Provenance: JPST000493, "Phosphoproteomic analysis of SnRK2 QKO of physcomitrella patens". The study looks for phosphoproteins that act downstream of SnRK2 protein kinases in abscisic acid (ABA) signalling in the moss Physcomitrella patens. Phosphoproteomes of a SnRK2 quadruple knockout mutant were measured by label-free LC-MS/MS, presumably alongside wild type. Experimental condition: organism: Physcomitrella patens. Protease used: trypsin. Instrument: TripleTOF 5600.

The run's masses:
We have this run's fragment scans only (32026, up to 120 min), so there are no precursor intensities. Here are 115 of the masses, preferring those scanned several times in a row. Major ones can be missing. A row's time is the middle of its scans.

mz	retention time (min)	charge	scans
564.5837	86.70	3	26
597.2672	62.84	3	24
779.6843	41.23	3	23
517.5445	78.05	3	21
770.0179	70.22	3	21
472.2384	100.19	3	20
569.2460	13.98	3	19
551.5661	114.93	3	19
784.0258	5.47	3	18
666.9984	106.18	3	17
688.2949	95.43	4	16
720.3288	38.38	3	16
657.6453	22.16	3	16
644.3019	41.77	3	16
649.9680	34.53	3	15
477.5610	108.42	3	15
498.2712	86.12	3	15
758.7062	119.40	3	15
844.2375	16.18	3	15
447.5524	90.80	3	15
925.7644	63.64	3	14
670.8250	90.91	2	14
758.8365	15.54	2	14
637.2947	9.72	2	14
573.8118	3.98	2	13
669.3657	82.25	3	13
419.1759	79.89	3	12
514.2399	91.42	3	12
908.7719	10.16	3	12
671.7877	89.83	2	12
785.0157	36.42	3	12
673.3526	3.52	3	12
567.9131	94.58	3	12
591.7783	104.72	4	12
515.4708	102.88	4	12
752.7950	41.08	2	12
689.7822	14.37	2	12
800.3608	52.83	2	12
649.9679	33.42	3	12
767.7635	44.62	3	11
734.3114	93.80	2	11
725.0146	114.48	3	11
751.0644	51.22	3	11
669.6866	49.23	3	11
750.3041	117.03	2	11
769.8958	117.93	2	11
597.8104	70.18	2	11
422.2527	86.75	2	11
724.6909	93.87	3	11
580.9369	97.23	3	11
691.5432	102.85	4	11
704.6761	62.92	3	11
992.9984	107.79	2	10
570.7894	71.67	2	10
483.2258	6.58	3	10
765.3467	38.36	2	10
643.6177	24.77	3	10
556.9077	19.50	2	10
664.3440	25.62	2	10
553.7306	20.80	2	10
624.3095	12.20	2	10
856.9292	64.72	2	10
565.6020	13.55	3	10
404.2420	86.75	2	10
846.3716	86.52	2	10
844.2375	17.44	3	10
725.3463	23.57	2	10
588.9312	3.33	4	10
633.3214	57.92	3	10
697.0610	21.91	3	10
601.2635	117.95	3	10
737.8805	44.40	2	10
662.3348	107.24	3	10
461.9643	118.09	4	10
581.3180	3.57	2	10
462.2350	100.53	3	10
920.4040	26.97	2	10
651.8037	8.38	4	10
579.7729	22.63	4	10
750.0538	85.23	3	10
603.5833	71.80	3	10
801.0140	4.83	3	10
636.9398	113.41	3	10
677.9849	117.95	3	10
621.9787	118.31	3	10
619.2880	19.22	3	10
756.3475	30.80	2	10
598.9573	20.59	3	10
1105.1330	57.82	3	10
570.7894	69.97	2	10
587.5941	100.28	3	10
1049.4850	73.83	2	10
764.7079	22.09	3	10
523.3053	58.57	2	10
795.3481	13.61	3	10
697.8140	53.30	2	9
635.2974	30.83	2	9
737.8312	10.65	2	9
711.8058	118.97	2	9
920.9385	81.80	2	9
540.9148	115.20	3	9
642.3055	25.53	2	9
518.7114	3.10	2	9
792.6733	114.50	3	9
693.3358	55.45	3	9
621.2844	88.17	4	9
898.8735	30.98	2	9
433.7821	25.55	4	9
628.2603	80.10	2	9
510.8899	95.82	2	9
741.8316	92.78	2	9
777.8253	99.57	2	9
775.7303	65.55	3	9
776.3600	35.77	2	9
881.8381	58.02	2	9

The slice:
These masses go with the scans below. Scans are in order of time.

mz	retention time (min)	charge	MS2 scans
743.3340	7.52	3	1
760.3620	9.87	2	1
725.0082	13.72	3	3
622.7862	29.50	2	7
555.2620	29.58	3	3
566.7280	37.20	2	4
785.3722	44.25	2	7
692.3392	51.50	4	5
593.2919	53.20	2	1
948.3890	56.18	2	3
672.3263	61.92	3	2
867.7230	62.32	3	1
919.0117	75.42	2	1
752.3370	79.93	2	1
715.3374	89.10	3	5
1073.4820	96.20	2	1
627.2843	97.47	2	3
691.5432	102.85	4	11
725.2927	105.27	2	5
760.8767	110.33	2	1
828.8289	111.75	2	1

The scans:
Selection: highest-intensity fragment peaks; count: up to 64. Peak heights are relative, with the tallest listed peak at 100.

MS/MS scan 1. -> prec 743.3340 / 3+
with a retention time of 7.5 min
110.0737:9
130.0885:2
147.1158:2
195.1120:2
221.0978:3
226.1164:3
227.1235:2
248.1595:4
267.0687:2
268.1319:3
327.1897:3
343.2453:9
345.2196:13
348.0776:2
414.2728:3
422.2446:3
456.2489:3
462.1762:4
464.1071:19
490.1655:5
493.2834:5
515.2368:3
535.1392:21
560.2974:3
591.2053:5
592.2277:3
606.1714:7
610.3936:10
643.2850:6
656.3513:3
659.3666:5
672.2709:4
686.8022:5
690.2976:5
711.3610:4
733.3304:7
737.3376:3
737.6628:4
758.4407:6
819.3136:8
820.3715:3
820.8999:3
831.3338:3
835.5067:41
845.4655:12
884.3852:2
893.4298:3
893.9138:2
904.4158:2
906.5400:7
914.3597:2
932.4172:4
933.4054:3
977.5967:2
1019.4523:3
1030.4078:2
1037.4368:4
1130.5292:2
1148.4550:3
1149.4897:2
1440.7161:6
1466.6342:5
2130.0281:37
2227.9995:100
Fragment matches: {"y2 +TK": 248.1595, "y3 +P": 345.2196, "y5 +SQ": 560.2974, "y6 +V": 659.3666, "y7 +V": 758.4407, "y8 +S": 845.4655, "y12^2": 656.3513, "y13 +E": 1440.7161, "b9": 1030.4078, "y1-NH3": 130.0885, "y4-NH3": 456.2489, "b5-H3PO4": 490.1655, "b6-H3PO4": 591.2053, "b7-H3PO4": 690.2976, "b8-H3PO4": 819.3136, "b9-H3PO4": 932.4172, "b10-H3PO4": 1019.4523, "b12-H3PO4^2": 643.2850, "b13-H3PO4^2": 686.8022, "b17-H2O^2": 933.4054, "precursor-H2O^3": 737.3376, "precursor-NH3^3": 737.6628, "imm H": 110.0737}
Top hit: [Gln->pyro-Glu]-QDGS[Phospho]HTVEISEHSVVSQPTK
ID confidence: leaning, 80%
Next best: [Gln->pyro-Glu]-QDGSHT[Phospho]VEISEHSVVSQPTK [doubtful, 15%]
The fragments leave the site open.

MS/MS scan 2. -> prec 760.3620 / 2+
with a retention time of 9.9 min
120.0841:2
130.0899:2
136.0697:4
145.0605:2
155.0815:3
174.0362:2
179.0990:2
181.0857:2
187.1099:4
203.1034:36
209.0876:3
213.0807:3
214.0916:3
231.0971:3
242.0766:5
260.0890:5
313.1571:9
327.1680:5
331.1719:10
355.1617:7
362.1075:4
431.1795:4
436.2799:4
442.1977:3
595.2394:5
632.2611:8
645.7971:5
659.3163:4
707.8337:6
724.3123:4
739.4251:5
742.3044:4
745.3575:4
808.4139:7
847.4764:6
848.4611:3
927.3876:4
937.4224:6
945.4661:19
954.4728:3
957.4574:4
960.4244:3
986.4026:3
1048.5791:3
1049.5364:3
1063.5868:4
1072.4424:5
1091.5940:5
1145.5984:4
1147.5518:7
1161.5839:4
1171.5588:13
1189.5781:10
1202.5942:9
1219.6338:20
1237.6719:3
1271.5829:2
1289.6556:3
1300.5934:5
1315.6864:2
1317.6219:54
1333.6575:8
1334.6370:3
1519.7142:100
Fragment matches: {"y2 +PS": 203.1034, "y8": 937.4224, "y10 +PL": 1147.5518, "b3 +DGS": 260.0890, "b11": 1189.5781, "b12 +Q": 1317.6219, "b12^2": 659.3163, "b13^2 +P": 707.8337, "b3-H2O": 242.0766, "b4-H2O": 355.1617, "b11-H3PO4": 1091.5940, "b11-H2O": 1171.5588, "b12-H3PO4": 1219.6338, "b12-NH3": 1300.5934, "a2": 145.0605, "precursor": 1519.7142}
Top hit: DGSLPLRS[Phospho]PSVQPS
ID confidence: leaning, 80%
Next best: DGSLPLRSPS[Phospho]VQPS [doubtful, 10%]
The fragments leave the site open.

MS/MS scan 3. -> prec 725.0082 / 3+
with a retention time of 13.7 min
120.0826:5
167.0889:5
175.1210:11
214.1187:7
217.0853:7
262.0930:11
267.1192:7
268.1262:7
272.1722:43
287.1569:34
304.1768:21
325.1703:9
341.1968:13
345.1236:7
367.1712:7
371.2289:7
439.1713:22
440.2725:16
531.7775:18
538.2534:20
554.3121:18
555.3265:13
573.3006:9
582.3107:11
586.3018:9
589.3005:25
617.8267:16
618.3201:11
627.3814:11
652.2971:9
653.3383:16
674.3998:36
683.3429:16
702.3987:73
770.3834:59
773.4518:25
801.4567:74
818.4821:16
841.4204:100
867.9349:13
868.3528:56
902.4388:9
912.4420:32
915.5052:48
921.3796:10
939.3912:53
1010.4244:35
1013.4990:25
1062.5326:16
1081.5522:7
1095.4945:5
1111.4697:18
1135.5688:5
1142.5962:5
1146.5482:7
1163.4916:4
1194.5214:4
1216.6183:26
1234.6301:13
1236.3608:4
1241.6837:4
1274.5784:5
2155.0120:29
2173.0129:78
Fragment matches: {"y1 +R": 175.1210, "y2 +P": 272.1722, "y3 +S[Phospho]": 439.1713, "y7": 868.3528, "y8 +A": 939.3912, "y9 +A": 1010.4244, "y10 +T": 1111.4697, "b2 +FR": 304.1768, "b5 +PST": 589.3005, "b6 +I": 702.3987, "b7 +V": 801.4567, "b8 +N": 915.5052, "b9 +M[Oxidation]": 1062.5326, "b9^2": 531.7775, "b11 +TA": 1234.6301, "b11^2": 617.8267, "b12^2 +A": 653.3383, "b16^2": 867.9349, "y3-H3PO4": 341.1968, "y5-H3PO4": 554.3121, "y6-H3PO4": 683.3429, "y7-H3PO4": 770.3834, "y8-H3PO4": 841.4204, "y8-H2O": 921.3796, "y9-H3PO4": 912.4420, "y10-H3PO4": 1013.4990, "y11-CH4SO": 1194.5214, "y12-H3PO4": 1274.5784, "b10-NH3": 1146.5482, "b10-H2O^2": 573.3006, "b11-H2O": 1216.6183, "b17-H3PO4^2": 902.4388, "a6": 674.3998, "precursor": 2173.0129, "VN internal": 214.1187, "imm F": 120.0826}
Top hit: FRPSTIVNM[Oxidation]TAASENVS[Phospho]PR
ID confidence: confident, 99%

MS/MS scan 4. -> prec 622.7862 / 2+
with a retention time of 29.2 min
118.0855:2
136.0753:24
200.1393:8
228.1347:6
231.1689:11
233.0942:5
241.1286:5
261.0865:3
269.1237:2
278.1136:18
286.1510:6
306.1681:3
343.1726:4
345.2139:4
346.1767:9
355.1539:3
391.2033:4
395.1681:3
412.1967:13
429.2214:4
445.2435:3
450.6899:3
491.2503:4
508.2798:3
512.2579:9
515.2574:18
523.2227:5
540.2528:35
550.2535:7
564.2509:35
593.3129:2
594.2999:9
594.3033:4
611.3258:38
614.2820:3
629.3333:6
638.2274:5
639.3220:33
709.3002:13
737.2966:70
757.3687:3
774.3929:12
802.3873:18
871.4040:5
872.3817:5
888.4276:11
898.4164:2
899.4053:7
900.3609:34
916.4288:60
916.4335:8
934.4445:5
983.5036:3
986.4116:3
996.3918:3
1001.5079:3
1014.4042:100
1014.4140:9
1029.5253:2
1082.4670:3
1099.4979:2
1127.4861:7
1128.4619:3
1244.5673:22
Fragment matches: {"y1 +V": 118.0855, "y2 +I": 231.1689, "y3 +N": 345.2139, "y4 +Y": 508.2798, "b2 +RE": 286.1510, "b3 +G": 343.1726, "b5 +S[Phospho]Q": 638.2274, "b6 +V": 737.2966, "b7 +Y": 900.3609, "b7^2": 450.6899, "b8 +N": 1014.4042, "b9 +I": 1127.4861, "b9^2": 564.2509, "y4-NH3": 491.2503, "b2-NH3": 269.1237, "b4-H3PO4": 412.1967, "b5-H3PO4": 540.2528, "b6-H3PO4": 639.3220, "b7-H3PO4": 802.3873, "b8-H3PO4": 916.4288, "b8-H2O": 996.3918, "b9-H3PO4^2": 515.2574, "a6": 709.3002, "a8": 986.4116, "a9": 1099.4979, "precursor-NH3^2": 614.2820, "precursor": 1244.5673, "QV-CO internal": 200.1393, "QV internal": 228.1347, "YN internal": 278.1136, "imm Y": 136.0753}
Top hit: REGS[Phospho]QVYNIV
ID confidence: confident, 99%

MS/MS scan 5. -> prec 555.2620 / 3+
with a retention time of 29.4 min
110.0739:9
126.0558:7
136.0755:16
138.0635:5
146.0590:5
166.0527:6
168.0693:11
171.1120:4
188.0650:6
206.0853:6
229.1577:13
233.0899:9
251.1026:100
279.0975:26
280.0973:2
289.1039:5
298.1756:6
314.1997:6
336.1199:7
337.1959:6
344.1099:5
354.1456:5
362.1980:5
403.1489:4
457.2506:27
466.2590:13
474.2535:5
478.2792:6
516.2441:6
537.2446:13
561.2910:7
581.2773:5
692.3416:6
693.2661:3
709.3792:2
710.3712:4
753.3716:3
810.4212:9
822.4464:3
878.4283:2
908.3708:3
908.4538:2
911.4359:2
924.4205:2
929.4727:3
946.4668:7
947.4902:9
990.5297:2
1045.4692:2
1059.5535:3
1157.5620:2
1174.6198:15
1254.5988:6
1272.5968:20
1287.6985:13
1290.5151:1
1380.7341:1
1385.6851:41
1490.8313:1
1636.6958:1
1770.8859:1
Fragment matches: {"y2 +PL": 229.1577, "y6": 692.3416, "y9 +HTD": 1045.4692, "y12 +GGI": 1272.5968, "y13 +I": 1385.6851, "b2 +DY": 279.0975, "y3-H3PO4": 298.1756, "y5-H3PO4": 466.2590, "y7-H3PO4": 709.3792, "y9-H3PO4": 947.4902, "y9-H3PO4^2": 474.2535, "y12-H3PO4": 1174.6198, "y12-H2O": 1254.5988, "y13-H3PO4": 1287.6985, "a2": 251.1026, "IG internal": 171.1120, "imm H": 110.0739, "imm Y": 136.0755}
Top hit: DYIGGIHTDKPAS[Phospho]PL
ID confidence: confident, 98%

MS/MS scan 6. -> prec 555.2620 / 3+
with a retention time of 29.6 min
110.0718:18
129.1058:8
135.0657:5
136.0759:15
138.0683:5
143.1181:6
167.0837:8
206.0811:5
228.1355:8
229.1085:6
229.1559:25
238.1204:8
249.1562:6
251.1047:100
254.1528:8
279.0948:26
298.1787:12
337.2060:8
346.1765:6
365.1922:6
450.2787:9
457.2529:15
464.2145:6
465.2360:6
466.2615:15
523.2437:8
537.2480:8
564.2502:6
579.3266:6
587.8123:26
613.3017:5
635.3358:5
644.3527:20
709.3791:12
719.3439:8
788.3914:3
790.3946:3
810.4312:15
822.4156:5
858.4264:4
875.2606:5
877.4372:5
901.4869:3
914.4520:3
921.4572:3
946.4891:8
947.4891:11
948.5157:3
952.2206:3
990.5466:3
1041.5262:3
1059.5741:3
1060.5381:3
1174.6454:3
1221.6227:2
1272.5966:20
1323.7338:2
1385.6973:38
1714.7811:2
The same precursor as scan 5 and at about the same time. Recurring here: scan 5's b2, y2, y12 and y13.
Fragment matches: {"y2 +PL": 229.1559, "y5 +PAS[Phospho]": 564.2502, "y9^2": 523.2437, "y12 +GGI": 1272.5966, "y13 +I": 1385.6973, "b2 +DY": 279.0948, "y3-H3PO4": 298.1787, "y5-H3PO4": 466.2615, "y7-H3PO4": 709.3791, "y8-H3PO4": 810.4312, "y9-H3PO4": 947.4891, "y12-H3PO4": 1174.6454, "y12-H3PO4^2": 587.8123, "y13-H3PO4^2": 644.3527, "a2": 251.1047, "IGG internal": 228.1355, "imm H": 110.0718, "imm Y": 136.0759}
Top hit: DYIGGIHTDKPAS[Phospho]PL
ID confidence: confident, 99%

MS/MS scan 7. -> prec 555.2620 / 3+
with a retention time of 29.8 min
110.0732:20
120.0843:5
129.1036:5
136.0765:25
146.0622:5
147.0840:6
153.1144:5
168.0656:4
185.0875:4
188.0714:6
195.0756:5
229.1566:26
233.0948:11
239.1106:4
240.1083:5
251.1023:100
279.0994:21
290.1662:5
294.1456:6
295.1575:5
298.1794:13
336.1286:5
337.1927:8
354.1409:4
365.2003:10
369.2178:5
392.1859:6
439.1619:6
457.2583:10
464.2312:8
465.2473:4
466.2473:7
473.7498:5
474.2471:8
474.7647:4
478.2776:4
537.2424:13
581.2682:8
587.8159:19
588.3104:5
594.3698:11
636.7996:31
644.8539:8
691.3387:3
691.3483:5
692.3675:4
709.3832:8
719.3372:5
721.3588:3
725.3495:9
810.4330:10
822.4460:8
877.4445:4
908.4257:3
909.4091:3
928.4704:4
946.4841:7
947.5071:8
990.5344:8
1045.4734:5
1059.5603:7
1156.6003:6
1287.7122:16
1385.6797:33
Same precursor as scan 5 and at about the same time. The peaks in common include that scan's b2, y2, y9 and y13.
Fragment matches: {"y2 +PL": 229.1566, "y8": 908.4257, "y9 +H": 1045.4734, "y12^2 +GGI": 636.7996, "y13 +I": 1385.6797, "b2 +DY": 279.0994, "b3 +I": 392.1859, "y3-H3PO4": 298.1794, "y4-H3PO4": 369.2178, "y6-H3PO4": 594.3698, "y7-H3PO4": 709.3832, "y8-H3PO4": 810.4330, "y9-H3PO4": 947.5071, "y9-H3PO4^2": 474.2471, "y12-H3PO4^2": 587.8159, "y13-H3PO4": 1287.7122, "a2": 251.1023, "HTD internal": 354.1409, "imm H": 110.0732, "imm Y": 136.0765}
Top hit: DYIGGIHTDKPAS[Phospho]PL
ID confidence: confident, 99%

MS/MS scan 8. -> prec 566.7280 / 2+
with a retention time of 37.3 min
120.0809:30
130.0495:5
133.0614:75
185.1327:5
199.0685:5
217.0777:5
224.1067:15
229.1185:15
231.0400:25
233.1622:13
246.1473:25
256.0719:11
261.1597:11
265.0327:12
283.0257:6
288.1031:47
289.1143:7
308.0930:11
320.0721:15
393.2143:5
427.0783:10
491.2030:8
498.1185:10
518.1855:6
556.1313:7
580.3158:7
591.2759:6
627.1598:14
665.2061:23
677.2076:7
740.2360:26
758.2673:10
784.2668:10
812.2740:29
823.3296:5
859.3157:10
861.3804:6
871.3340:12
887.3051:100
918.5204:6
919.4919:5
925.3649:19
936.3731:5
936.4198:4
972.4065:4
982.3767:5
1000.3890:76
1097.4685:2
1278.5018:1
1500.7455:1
Fragment matches: {"y1 +N": 133.0614, "y2 +L": 246.1473, "y3 +F": 393.2143, "b5": 740.2360, "b6 +F": 887.3051, "b7 +L": 1000.3890, "y2-NH3": 229.1185, "b2-H3PO4": 199.0685, "b7-H2O": 982.3767, "a6": 859.3157, "FL-CO internal": 233.1622, "FL internal": 261.1597, "imm F": 120.0809}
Top hit: DT[Phospho]WAWFLN
ID confidence: fairly confident, 90%

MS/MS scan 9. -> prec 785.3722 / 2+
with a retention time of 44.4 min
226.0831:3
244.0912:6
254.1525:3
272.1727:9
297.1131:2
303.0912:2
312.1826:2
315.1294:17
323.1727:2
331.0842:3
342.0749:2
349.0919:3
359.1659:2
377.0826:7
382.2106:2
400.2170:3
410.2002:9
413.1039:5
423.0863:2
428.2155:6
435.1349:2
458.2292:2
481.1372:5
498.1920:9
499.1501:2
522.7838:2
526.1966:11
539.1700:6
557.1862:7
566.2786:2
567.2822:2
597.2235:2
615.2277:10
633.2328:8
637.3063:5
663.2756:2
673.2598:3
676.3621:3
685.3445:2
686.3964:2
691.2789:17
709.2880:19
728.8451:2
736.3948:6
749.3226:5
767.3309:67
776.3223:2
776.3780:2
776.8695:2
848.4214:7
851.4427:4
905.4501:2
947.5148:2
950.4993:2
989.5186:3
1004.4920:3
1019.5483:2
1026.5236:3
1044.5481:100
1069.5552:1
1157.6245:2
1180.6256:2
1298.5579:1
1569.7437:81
Fragment matches: {"y2 +PR": 272.1727, "y4 +GE": 458.2292, "y7 +YNL": 848.4214, "y9 +PV": 1044.5481, "y9^2": 522.7838, "y10 +I": 1157.6245, "b3 +S[Phospho]SS": 342.0749, "b4 +A": 413.1039, "b5 +I": 526.1966, "b12": 1298.5579, "y9-H2O": 1026.5236, "b3-H3PO4": 244.0912, "b4-H3PO4": 315.1294, "b5-H3PO4": 428.2155, "a5": 498.1920, "precursor-H3PO4^2": 736.3948, "precursor-H2O^2": 776.3780, "precursor-NH3^2": 776.8695}
Top hit: S[Phospho]SSAIPVYNLGEPR
ID confidence: tentative, 45%
Next best: SSS[Phospho]AIPVYNLGEPR [doubtful, 30%]; SS[Phospho]SAIPVYNLGEPR [doubtful, 15%]
The fragments leave the site open.

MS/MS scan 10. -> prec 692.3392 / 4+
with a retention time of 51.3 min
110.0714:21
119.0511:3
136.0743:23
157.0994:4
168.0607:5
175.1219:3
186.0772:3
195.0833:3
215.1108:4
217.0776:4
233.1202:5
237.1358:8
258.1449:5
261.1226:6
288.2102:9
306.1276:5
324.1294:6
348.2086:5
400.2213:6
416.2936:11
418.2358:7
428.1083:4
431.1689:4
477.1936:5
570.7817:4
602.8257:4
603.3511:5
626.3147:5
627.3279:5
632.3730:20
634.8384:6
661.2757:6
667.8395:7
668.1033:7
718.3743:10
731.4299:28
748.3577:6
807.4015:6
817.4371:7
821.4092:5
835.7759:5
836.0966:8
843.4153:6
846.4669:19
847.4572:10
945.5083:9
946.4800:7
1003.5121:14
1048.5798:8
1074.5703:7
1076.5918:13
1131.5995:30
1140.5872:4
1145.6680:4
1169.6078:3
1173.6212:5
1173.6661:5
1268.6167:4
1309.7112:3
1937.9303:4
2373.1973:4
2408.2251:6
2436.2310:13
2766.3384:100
Fragment matches: {"y3 +IRK": 416.2936, "y5 +SE": 632.3730, "y6 +V": 731.4299, "y7 +D": 846.4669, "y9 +EV": 1074.5703, "y10 +G": 1131.5995, "y11^2 +H": 634.8384, "b2 +YP": 261.1226, "b6": 748.3577, "y11-NH3^2": 626.3147, "y21-H3PO4": 2408.2251, "b17-H3PO4": 1937.9303, "precursor-H3PO4^4": 667.8395, "precursor": 2766.3384, "HGE internal": 324.1294, "imm H": 110.0714, "imm Y": 136.0743}
Top hit: YPSM[Oxidation]PRYPLS[Phospho]PLHGEVDVSEIRK
ID confidence: leaning, 70%
Next best: YPS[Phospho]M[Oxidation]PRYPLSPLHGEVDVSEIRK [doubtful, 15%]
The fragments leave the site open.

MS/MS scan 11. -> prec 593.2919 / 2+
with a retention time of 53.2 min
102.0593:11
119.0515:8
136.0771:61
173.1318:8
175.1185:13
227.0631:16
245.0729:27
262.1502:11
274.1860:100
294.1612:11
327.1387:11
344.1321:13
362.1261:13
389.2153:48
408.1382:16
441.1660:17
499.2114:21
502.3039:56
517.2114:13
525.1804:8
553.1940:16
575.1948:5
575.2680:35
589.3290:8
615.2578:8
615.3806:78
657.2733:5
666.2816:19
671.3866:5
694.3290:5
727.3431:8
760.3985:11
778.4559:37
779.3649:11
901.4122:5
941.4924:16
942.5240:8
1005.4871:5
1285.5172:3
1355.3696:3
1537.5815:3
Fragment matches: {"y1 +R": 175.1185, "y2 +V": 274.1860, "y3 +D": 389.2153, "y4 +I": 502.3039, "y5 +L": 615.3806, "y6 +Y": 778.4559, "y7 +Y": 941.4924, "b2 +ED": 245.0729, "b3 +Y": 408.1382, "b2-H2O": 227.0631, "b4-H2O": 553.1940, "b5-H2O": 666.2816, "b6-H2O": 779.3649, "imm Y": 136.0771}
Top hit: EDYYLIDVR
ID confidence: confident, 99%

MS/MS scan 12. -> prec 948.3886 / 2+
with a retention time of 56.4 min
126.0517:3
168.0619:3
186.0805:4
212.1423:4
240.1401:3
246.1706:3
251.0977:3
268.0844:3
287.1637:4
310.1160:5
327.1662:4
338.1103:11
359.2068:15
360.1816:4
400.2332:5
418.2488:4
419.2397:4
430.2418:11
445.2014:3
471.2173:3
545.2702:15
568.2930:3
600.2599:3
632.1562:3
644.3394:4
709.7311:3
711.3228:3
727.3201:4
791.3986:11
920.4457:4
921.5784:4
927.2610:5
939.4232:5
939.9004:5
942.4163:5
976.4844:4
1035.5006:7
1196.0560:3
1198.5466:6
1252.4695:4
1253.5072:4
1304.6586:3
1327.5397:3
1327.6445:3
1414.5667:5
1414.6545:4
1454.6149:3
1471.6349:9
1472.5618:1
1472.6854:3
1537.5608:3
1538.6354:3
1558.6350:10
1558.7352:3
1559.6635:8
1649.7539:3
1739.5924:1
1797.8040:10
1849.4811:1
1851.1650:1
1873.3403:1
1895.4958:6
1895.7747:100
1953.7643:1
Fragment matches: {"y3 +PSR": 359.2068, "y4 +A": 430.2418, "y5 +D": 545.2702, "y6 +V": 644.3394, "y7 +F": 791.3986, "y8 +E": 920.4457, "y10 +YD": 1198.5466, "y13 +GSE": 1471.6349, "y14 +S": 1558.6350, "b3 +S[Phospho]GI": 338.1103, "b14": 1537.5608, "y13-NH3": 1454.6149, "y13-H2O^2": 727.3201, "b4-H3PO4": 327.1662, "b6-H3PO4": 471.2173, "b7-H3PO4": 600.2599, "b12-H3PO4": 1253.5072, "a3": 310.1160, "precursor": 1895.7747}
Top hit: S[Phospho]GISGSEYDEFVDAPSR
ID confidence: fairly confident, 95%
Next best: SGIS[Phospho]GSEYDEFVDAPSR [doubtful, 5%]
The fragments leave the site open.

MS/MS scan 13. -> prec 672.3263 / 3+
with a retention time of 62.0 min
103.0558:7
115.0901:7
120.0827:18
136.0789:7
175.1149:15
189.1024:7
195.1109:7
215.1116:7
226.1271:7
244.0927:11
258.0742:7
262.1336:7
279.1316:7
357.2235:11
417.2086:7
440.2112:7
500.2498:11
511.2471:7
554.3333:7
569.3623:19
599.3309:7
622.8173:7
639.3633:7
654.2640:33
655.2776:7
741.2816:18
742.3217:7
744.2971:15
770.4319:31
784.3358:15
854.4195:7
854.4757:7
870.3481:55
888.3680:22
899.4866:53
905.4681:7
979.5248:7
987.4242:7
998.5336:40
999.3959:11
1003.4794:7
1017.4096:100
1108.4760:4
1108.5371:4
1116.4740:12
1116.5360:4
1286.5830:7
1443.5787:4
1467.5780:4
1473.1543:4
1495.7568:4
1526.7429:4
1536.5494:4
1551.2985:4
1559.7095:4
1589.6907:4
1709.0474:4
Fragment matches: {"y5": 870.3481, "y6 +F": 1017.4096, "y7 +V": 1116.4740, "y11": 1559.7095, "b5": 569.3623, "b7 +SN": 770.4319, "b8 +E": 899.4866, "b9 +V": 998.5336, "y6-H2O": 999.3959, "b6-NH3": 639.3633, "NE internal": 244.0927, "imm F": 120.0827}
Top hit: KLDVISNEVFSSC[Glutathione]LR
ID confidence: doubtful, 35%

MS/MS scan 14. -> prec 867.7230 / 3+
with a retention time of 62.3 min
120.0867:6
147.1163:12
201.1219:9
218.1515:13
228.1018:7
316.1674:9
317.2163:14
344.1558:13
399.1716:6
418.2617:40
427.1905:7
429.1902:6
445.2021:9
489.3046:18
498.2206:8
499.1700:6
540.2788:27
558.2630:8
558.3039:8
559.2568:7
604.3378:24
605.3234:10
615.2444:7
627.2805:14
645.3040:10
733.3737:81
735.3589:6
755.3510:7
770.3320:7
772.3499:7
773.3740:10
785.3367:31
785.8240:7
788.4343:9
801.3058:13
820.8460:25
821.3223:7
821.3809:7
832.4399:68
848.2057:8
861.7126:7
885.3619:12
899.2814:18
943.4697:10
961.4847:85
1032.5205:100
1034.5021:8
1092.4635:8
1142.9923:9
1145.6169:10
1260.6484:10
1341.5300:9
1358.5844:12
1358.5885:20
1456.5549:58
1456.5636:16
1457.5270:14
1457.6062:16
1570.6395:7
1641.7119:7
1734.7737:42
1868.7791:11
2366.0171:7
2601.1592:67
Fragment matches: {"y2 +AK": 218.1515, "y3 +V": 317.2163, "y4 +T": 418.2617, "y5 +A": 489.3046, "y6 +D": 604.3378, "y7 +E": 733.3737, "y8 +V": 832.4399, "y9 +E": 961.4847, "y10 +A": 1032.5205, "y11 +L": 1145.6169, "y12 +D": 1260.6484, "b5": 344.1558, "b6 +T": 445.2021, "b9 +LSQ": 773.3740, "b14": 1341.5300, "b15 +D": 1456.5549, "b19": 1868.7791, "y2-NH3": 201.1219, "y9-H2O": 943.4697, "b6-H2O": 427.1905, "b7-H2O": 540.2788, "b15-H3PO4": 1358.5844, "b24-H2O": 2366.0171, "precursor-H2O^3": 861.7126, "precursor": 2601.1592}
Top hit: AGSGATLSQSNS[Phospho]EADLAEVEDATVAK
ID confidence: tentative, 50%
Next best: AGSGATLSQS[Phospho]NSEADLAEVEDATVAK [tentative, 40%]; AGSGATLS[Phospho]QSNSEADLAEVEDATVAK [doubtful, 5%]
The fragments leave the site open.

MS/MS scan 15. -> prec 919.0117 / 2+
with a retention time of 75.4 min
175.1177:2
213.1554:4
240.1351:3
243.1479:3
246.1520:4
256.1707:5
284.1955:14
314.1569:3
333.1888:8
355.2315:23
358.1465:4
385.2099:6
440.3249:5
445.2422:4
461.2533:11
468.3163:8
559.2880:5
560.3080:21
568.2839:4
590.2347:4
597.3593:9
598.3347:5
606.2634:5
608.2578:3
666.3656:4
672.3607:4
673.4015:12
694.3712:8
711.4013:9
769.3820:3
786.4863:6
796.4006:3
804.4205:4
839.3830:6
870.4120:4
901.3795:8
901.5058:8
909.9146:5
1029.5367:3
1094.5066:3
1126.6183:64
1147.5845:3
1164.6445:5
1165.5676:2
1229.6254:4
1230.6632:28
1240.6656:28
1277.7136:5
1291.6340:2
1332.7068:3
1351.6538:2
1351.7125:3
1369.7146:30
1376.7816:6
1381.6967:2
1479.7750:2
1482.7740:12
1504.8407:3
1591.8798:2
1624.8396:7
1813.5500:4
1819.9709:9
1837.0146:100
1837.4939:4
Fragment matches: {"y1 +R": 175.1177, "y2 +A": 246.1520, "y3 +S": 333.1888, "y4 +Q": 461.2533, "y5 +V": 560.3080, "y6 +I": 673.4015, "y7 +I": 786.4863, "y8 +D": 901.5058, "y10 +PQ": 1126.6183, "y11 +N": 1240.6656, "y12 +E": 1369.7146, "y13 +I": 1482.7740, "y15 +AA": 1624.8396, "b3 +VIA": 284.1955, "b4 +A": 355.2315, "b5 +I": 468.3163, "b6 +E": 597.3593, "b7 +N": 711.4013, "b11": 1164.6445, "b12 +I": 1277.7136, "b13 +V": 1376.7816, "b14 +Q": 1504.8407, "b15 +S": 1591.8798, "y12-H2O": 1351.7125, "y15-NH3^2": 804.4205, "b7-NH3": 694.3712, "b11-NH3": 1147.5845, "a5": 440.3249, "precursor": 1837.0146, "AAIE internal": 385.2099}
Top hit: VIAAIENPQDIIVQSAR
ID confidence: confident, 99%

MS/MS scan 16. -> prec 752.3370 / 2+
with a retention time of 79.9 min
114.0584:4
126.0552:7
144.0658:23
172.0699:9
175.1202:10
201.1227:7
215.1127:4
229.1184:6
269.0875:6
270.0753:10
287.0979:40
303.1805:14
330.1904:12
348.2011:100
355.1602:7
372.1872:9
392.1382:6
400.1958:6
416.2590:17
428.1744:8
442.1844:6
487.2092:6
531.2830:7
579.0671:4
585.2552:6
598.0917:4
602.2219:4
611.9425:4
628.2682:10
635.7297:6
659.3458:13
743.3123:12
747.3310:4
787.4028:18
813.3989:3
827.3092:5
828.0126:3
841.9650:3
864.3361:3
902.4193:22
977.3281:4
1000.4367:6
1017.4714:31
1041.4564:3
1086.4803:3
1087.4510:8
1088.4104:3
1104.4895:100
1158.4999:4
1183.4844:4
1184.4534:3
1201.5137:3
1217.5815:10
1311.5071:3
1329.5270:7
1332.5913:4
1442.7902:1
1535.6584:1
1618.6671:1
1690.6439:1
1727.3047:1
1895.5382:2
Fragment matches: {"y1 +R": 175.1202, "y2 +Q": 303.1805, "y3 +I": 416.2590, "y4 +D": 531.2830, "y5 +Q": 659.3458, "y6 +Q": 787.4028, "y7 +D": 902.4193, "y8 +D": 1017.4714, "y9 +S": 1104.4895, "y10 +I": 1217.5815, "y11 +D": 1332.5913, "b2 +GN": 172.0699, "b3 +D": 287.0979, "b5 +IS": 487.2092, "b10": 1088.4104, "b11 +I": 1201.5137, "y8-NH3": 1000.4367, "y9-H2O": 1086.4803, "y9-NH3": 1087.4510, "b3-H2O": 269.0875, "b3-NH3": 270.0753, "b8-H2O": 827.3092, "b11-H2O": 1183.4844, "b11-NH3": 1184.4534, "IS internal": 201.1227, "DI internal": 229.1184}
Top hit: GNDISDDQQDIQR
ID confidence: confident, 99%

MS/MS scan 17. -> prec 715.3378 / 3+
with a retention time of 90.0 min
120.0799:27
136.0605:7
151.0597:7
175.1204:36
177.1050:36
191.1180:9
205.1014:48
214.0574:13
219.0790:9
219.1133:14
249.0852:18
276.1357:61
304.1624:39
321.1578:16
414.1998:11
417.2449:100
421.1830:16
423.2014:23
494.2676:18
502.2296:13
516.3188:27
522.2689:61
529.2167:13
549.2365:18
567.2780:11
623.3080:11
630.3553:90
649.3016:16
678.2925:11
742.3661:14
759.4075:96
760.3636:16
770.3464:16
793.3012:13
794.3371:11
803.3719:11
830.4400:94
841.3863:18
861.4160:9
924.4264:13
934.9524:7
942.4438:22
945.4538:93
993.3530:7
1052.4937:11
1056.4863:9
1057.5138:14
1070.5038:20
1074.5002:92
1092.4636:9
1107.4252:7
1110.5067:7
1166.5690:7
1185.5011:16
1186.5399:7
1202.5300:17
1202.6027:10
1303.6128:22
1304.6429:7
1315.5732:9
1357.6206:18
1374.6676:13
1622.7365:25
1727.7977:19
Fragment matches: {"y1 +R": 175.1204, "y2 +E": 304.1624, "y3 +I": 417.2449, "y4 +V": 516.3188, "y5 +N": 630.3553, "y6 +E": 759.4075, "y7 +A": 830.4400, "y8 +D": 945.4538, "y9 +E": 1074.5002, "y11 +TQ": 1303.6128, "y12 +A": 1374.6676, "y14 +TM[Oxidation]": 1622.7365, "y15^2 +V": 861.4160, "y16^2 +F": 934.9524, "b3 +GFA": 276.1357, "b4 +F": 423.2014, "b5 +V": 522.2689, "b6 +T": 623.3080, "b7 +M[Oxidation]": 770.3464, "b8 +A": 841.3863, "b9 +T": 942.4438, "b10 +Q": 1070.5038, "y6-NH3": 742.3661, "y9-H2O": 1056.4863, "y12-NH3": 1357.6206, "y14-NH3^2": 803.3719, "b9-H2O": 924.4264, "b10-H2O": 1052.4937, "a2": 177.1050, "FA-CO internal": 191.1180, "M[Oxidation]A internal": 219.0790, "FA internal": 219.1133, "AENV internal": 414.1998, "imm F": 120.0799}
Top hit: GFAFVTM[Oxidation]ATQEDAENVIER
ID confidence: confident, 99%

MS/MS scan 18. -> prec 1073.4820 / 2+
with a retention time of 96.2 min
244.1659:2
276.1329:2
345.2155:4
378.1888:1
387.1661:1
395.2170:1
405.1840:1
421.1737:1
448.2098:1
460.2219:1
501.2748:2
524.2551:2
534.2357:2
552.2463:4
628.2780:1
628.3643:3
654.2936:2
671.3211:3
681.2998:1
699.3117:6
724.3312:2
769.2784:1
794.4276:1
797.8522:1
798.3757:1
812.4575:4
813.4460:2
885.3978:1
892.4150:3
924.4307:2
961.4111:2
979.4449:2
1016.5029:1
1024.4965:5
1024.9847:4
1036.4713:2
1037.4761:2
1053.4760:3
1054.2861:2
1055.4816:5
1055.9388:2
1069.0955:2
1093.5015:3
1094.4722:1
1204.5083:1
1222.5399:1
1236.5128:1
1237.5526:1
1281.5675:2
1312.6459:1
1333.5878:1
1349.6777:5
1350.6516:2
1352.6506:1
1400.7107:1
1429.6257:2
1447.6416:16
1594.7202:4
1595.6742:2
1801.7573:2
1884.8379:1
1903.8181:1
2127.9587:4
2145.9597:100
Fragment matches: {"y2 +PK": 244.1659, "y3 +T": 345.2155, "y6 +PSV": 628.3643, "y8 +PS[Phospho]": 892.4150, "y9 +S": 979.4449, "y10 +G": 1036.4713, "y11 +G": 1093.5015, "y12 +E": 1222.5399, "y14 +PQ": 1447.6416, "y14^2": 724.3312, "y15 +F": 1594.7202, "y15^2": 797.8522, "b3 +AGF": 276.1329, "b5 +FE": 552.2463, "b6 +F": 699.3117, "b8 +PQ": 924.4307, "b9 +E": 1053.4760, "b17": 1801.7573, "y8-H3PO4": 794.4276, "y12-H2O": 1204.5083, "y14-H3PO4": 1349.6777, "y14-H2O": 1429.6257, "b5-H2O": 534.2357, "b6-H2O": 681.2998, "b12-H2O": 1236.5128, "b13-H2O": 1333.5878, "a5": 524.2551, "a6": 671.3211, "precursor-H3PO4^2": 1024.4965, "precursor": 2145.9597}
Top hit: AGFFEFPQEGGSPS[Phospho]PSVTPK
ID confidence: tentative, 50%
Next best: AGFFEFPQEGGS[Phospho]PSPSVTPK [tentative, 45%]
The fragments leave the site open.

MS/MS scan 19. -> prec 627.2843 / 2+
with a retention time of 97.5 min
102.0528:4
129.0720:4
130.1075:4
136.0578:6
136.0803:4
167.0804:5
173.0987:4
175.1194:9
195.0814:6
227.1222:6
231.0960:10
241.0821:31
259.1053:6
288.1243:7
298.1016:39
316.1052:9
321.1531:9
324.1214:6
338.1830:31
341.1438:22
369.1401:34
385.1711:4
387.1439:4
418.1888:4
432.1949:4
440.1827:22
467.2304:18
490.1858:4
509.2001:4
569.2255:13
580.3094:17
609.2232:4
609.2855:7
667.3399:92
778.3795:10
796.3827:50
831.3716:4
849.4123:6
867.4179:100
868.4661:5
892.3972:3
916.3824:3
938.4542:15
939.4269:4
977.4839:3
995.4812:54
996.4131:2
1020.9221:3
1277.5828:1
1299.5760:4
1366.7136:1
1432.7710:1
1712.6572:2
Fragment matches: {"y1 +R": 175.1194, "y2 +Y": 338.1830, "y3 +E": 467.2304, "y4 +L": 580.3094, "y5 +S": 667.3399, "y6 +E": 796.3827, "y7 +A": 867.4179, "y8 +A": 938.4542, "y9 +G": 995.4812, "b4": 387.1439, "b9": 916.3824, "y2-NH3": 321.1531, "y6-H2O": 778.3795, "y7-H2O": 849.4123, "y9-H2O": 977.4839, "b2-H2O": 241.0821, "b3-H2O": 298.1016, "b4-H2O": 369.1401, "b5-H2O": 440.1827, "b6-H2O": 569.2255, "a2": 231.0960, "a3": 288.1243}
Top hit: EEGAAESLEYR
ID confidence: confident, 99%

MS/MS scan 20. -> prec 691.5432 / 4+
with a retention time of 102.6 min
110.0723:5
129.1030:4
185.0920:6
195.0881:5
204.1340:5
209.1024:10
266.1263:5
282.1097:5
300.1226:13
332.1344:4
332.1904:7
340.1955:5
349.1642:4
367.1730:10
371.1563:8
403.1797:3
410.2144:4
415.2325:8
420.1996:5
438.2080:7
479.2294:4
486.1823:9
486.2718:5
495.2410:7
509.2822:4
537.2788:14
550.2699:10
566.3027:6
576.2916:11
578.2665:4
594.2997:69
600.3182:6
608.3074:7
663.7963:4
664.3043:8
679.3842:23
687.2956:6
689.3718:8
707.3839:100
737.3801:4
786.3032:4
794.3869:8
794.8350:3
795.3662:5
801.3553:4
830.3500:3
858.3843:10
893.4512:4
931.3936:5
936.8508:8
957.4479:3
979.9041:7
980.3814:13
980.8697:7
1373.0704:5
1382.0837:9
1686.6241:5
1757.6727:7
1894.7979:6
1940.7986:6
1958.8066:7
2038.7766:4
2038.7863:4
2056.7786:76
Fragment matches: {"y2 +GK": 204.1340, "y4 +GA": 332.1904, "y5 +M[Oxidation]": 479.2294, "y6 +A": 550.2699, "y7 +N": 664.3043, "y8 +H": 801.3553, "y9 +G": 858.3843, "y10 +V": 957.4479, "y15^2": 786.3032, "y16 +D": 1686.6241, "y17 +A": 1757.6727, "y18^2 +D": 936.8508, "y19^2 +S": 980.3814, "y20 +P": 2056.7786, "b2 +AH": 209.1024, "b3 +G": 266.1263, "b4 +T": 367.1730, "b5 +A": 438.2080, "b6 +V": 537.2788, "b7 +G": 594.2997, "b8 +L": 707.3839, "b25^3": 830.3500, "y1-H2O": 129.1030, "y5-CH4SO": 415.2325, "y9-CH4SO": 794.3869, "y12-H3PO4^2": 578.2665, "y14-H3PO4^2": 663.7963, "y16-H3PO4^2": 794.8350, "y19-H3PO4^2": 931.3936, "y20-H3PO4": 1958.8066, "y20-H2O": 2038.7766, "y20-H3PO4^2": 979.9041, "b4-H2O": 349.1642, "b5-H2O": 420.1996, "b7-H2O": 576.2916, "b8-H2O": 689.3718, "a5": 410.2144, "a6": 509.2822, "a7": 566.3027, "a8": 679.3842, "precursor-NH3^4": 687.2956, "precursor^2": 1382.0837, "PS internal": 185.0920, "HG internal": 195.0881, "PSDA internal": 371.1563, "PSDAD internal": 486.1823, "imm H": 110.0723}
Top hit: AHGTAVGLPSDADM[Oxidation]GNS[Phospho]EVGHNAM[Oxidation]GAGK
ID confidence: confident, 99%

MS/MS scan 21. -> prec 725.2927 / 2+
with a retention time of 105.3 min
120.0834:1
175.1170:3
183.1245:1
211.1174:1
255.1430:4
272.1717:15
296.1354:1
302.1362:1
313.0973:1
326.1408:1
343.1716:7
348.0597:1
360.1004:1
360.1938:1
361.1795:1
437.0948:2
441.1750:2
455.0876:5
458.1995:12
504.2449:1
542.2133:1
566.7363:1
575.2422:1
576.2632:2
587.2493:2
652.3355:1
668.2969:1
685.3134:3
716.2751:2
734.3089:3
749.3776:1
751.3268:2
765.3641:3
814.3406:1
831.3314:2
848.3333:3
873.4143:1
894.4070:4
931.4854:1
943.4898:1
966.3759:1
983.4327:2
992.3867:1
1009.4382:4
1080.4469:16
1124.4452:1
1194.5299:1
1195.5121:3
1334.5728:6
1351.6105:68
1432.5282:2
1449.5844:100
Fragment matches: {"y1 +R": 175.1170, "y2 +P": 272.1717, "y5 +NYS[Phospho]": 716.2751, "y7 +EF": 992.3867, "b3 +RAD": 343.1716, "b4 +D": 458.1995, "b6 +EF": 734.3089, "y2-NH3": 255.1430, "y6-H3PO4": 765.3641, "y7-H3PO4": 894.4070, "y8-H3PO4": 1009.4382, "b2-NH3": 211.1174, "b4-NH3": 441.1750, "b7-NH3": 831.3314, "b9-H3PO4": 1080.4469, "precursor": 1449.5844, "DDE internal": 360.1004}
Top hit: RADDEFNYS[Phospho]PR
ID confidence: confident, 99%

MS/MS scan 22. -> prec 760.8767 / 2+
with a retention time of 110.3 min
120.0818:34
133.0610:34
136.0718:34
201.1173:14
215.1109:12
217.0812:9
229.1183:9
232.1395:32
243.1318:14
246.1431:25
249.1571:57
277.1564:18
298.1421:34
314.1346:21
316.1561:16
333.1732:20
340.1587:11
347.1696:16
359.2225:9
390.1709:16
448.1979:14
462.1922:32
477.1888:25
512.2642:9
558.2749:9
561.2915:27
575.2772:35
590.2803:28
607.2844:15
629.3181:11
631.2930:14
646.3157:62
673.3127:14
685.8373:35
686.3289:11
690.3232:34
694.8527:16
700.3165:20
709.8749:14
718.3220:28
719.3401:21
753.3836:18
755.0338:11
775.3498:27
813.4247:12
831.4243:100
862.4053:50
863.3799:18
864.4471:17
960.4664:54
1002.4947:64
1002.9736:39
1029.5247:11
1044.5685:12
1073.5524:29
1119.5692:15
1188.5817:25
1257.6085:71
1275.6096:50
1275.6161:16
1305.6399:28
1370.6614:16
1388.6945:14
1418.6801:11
Fragment matches: {"y1 +N": 133.0610, "y2 +L": 246.1431, "y3 +S": 333.1732, "y4 +D": 448.1979, "y5 +L": 561.2915, "y6 +E": 690.3232, "y9 +LQI": 1044.5685, "b3 +SPE": 314.1346, "b4 +Y": 477.1888, "b5 +L": 590.2803, "b7 +QI": 831.4243, "b8 +E": 960.4664, "b9 +L": 1073.5524, "b10 +D": 1188.5817, "b11 +S": 1275.6096, "b12 +L": 1388.6945, "y2-NH3": 229.1183, "y3-NH3": 316.1561, "y6-NH3": 673.3127, "b6-H2O": 700.3165, "b7-H2O": 813.4247, "b11-H2O": 1257.6085, "b12-H2O": 1370.6614, "IE internal": 243.1318, "YL internal": 277.1564}
Top hit: SPEYLQIELDSLN
ID confidence: confident, 99%

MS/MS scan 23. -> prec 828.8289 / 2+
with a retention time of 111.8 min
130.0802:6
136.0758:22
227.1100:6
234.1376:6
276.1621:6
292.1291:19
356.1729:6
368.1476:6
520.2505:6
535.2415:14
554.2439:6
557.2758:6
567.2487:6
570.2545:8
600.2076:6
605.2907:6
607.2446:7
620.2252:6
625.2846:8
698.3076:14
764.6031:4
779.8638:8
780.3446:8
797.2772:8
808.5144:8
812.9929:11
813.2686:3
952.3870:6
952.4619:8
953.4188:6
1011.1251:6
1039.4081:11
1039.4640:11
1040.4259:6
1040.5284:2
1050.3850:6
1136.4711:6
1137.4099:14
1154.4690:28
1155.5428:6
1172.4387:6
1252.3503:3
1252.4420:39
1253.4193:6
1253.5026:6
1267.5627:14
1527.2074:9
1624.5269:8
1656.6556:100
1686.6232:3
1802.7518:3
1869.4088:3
Fragment matches: {"y5": 535.2415, "y6 +Y": 698.3076, "y10": 1050.3850, "y11 +S": 1137.4099, "y12 +D": 1252.4420, "b3 +GAY": 292.1291, "b5 +LD": 520.2505, "y11-H3PO4": 1039.4640, "y12-H3PO4": 1154.4690, "y13-H3PO4": 1267.5627, "b8-H2O": 813.2686, "precursor": 1656.6556, "imm Y": 136.0758}
Top hit: GAYLDSGS[Phospho]GAYSDTGR
ID confidence: fairly confident, 90%

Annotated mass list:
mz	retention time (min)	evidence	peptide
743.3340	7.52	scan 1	[Gln->pyro-Glu]-QDGS[Phospho]HTVEISEHSVVSQPTK (site uncertain)
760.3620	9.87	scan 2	DGSLPLRS[Phospho]PSVQPS (site uncertain)
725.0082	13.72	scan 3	FRPSTIVNM[Oxidation]TAASENVS[Phospho]PR
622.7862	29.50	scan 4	REGS[Phospho]QVYNIV
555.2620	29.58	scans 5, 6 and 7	DYIGGIHTDKPAS[Phospho]PL
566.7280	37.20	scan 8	DT[Phospho]WAWFLN
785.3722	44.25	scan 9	S[Phospho]SSAIPVYNLGEPR (site uncertain)
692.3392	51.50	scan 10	YPSM[Oxidation]PRYPLS[Phospho]PLHGEVDVSEIRK (site uncertain)
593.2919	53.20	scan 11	EDYYLIDVR
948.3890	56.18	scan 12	S[Phospho]GISGSEYDEFVDAPSR (site uncertain)
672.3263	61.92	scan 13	KLDVISNEVFSSC[Glutathione]LR (only a guess)
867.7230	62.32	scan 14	AGSGATLSQSNS[Phospho]EADLAEVEDATVAK (site uncertain)
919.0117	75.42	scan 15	VIAAIENPQDIIVQSAR
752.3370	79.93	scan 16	GNDISDDQQDIQR
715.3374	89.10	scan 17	GFAFVTM[Oxidation]ATQEDAENVIER
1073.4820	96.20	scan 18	AGFFEFPQEGGSPS[Phospho]PSVTPK (site uncertain)
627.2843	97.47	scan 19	EEGAAESLEYR
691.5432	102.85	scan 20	AHGTAVGLPSDADM[Oxidation]GNS[Phospho]EVGHNAM[Oxidation]GAGK
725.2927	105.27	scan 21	RADDEFNYS[Phospho]PR
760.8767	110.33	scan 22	SPEYLQIELDSLN
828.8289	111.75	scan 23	GAYLDSGS[Phospho]GAYSDTGR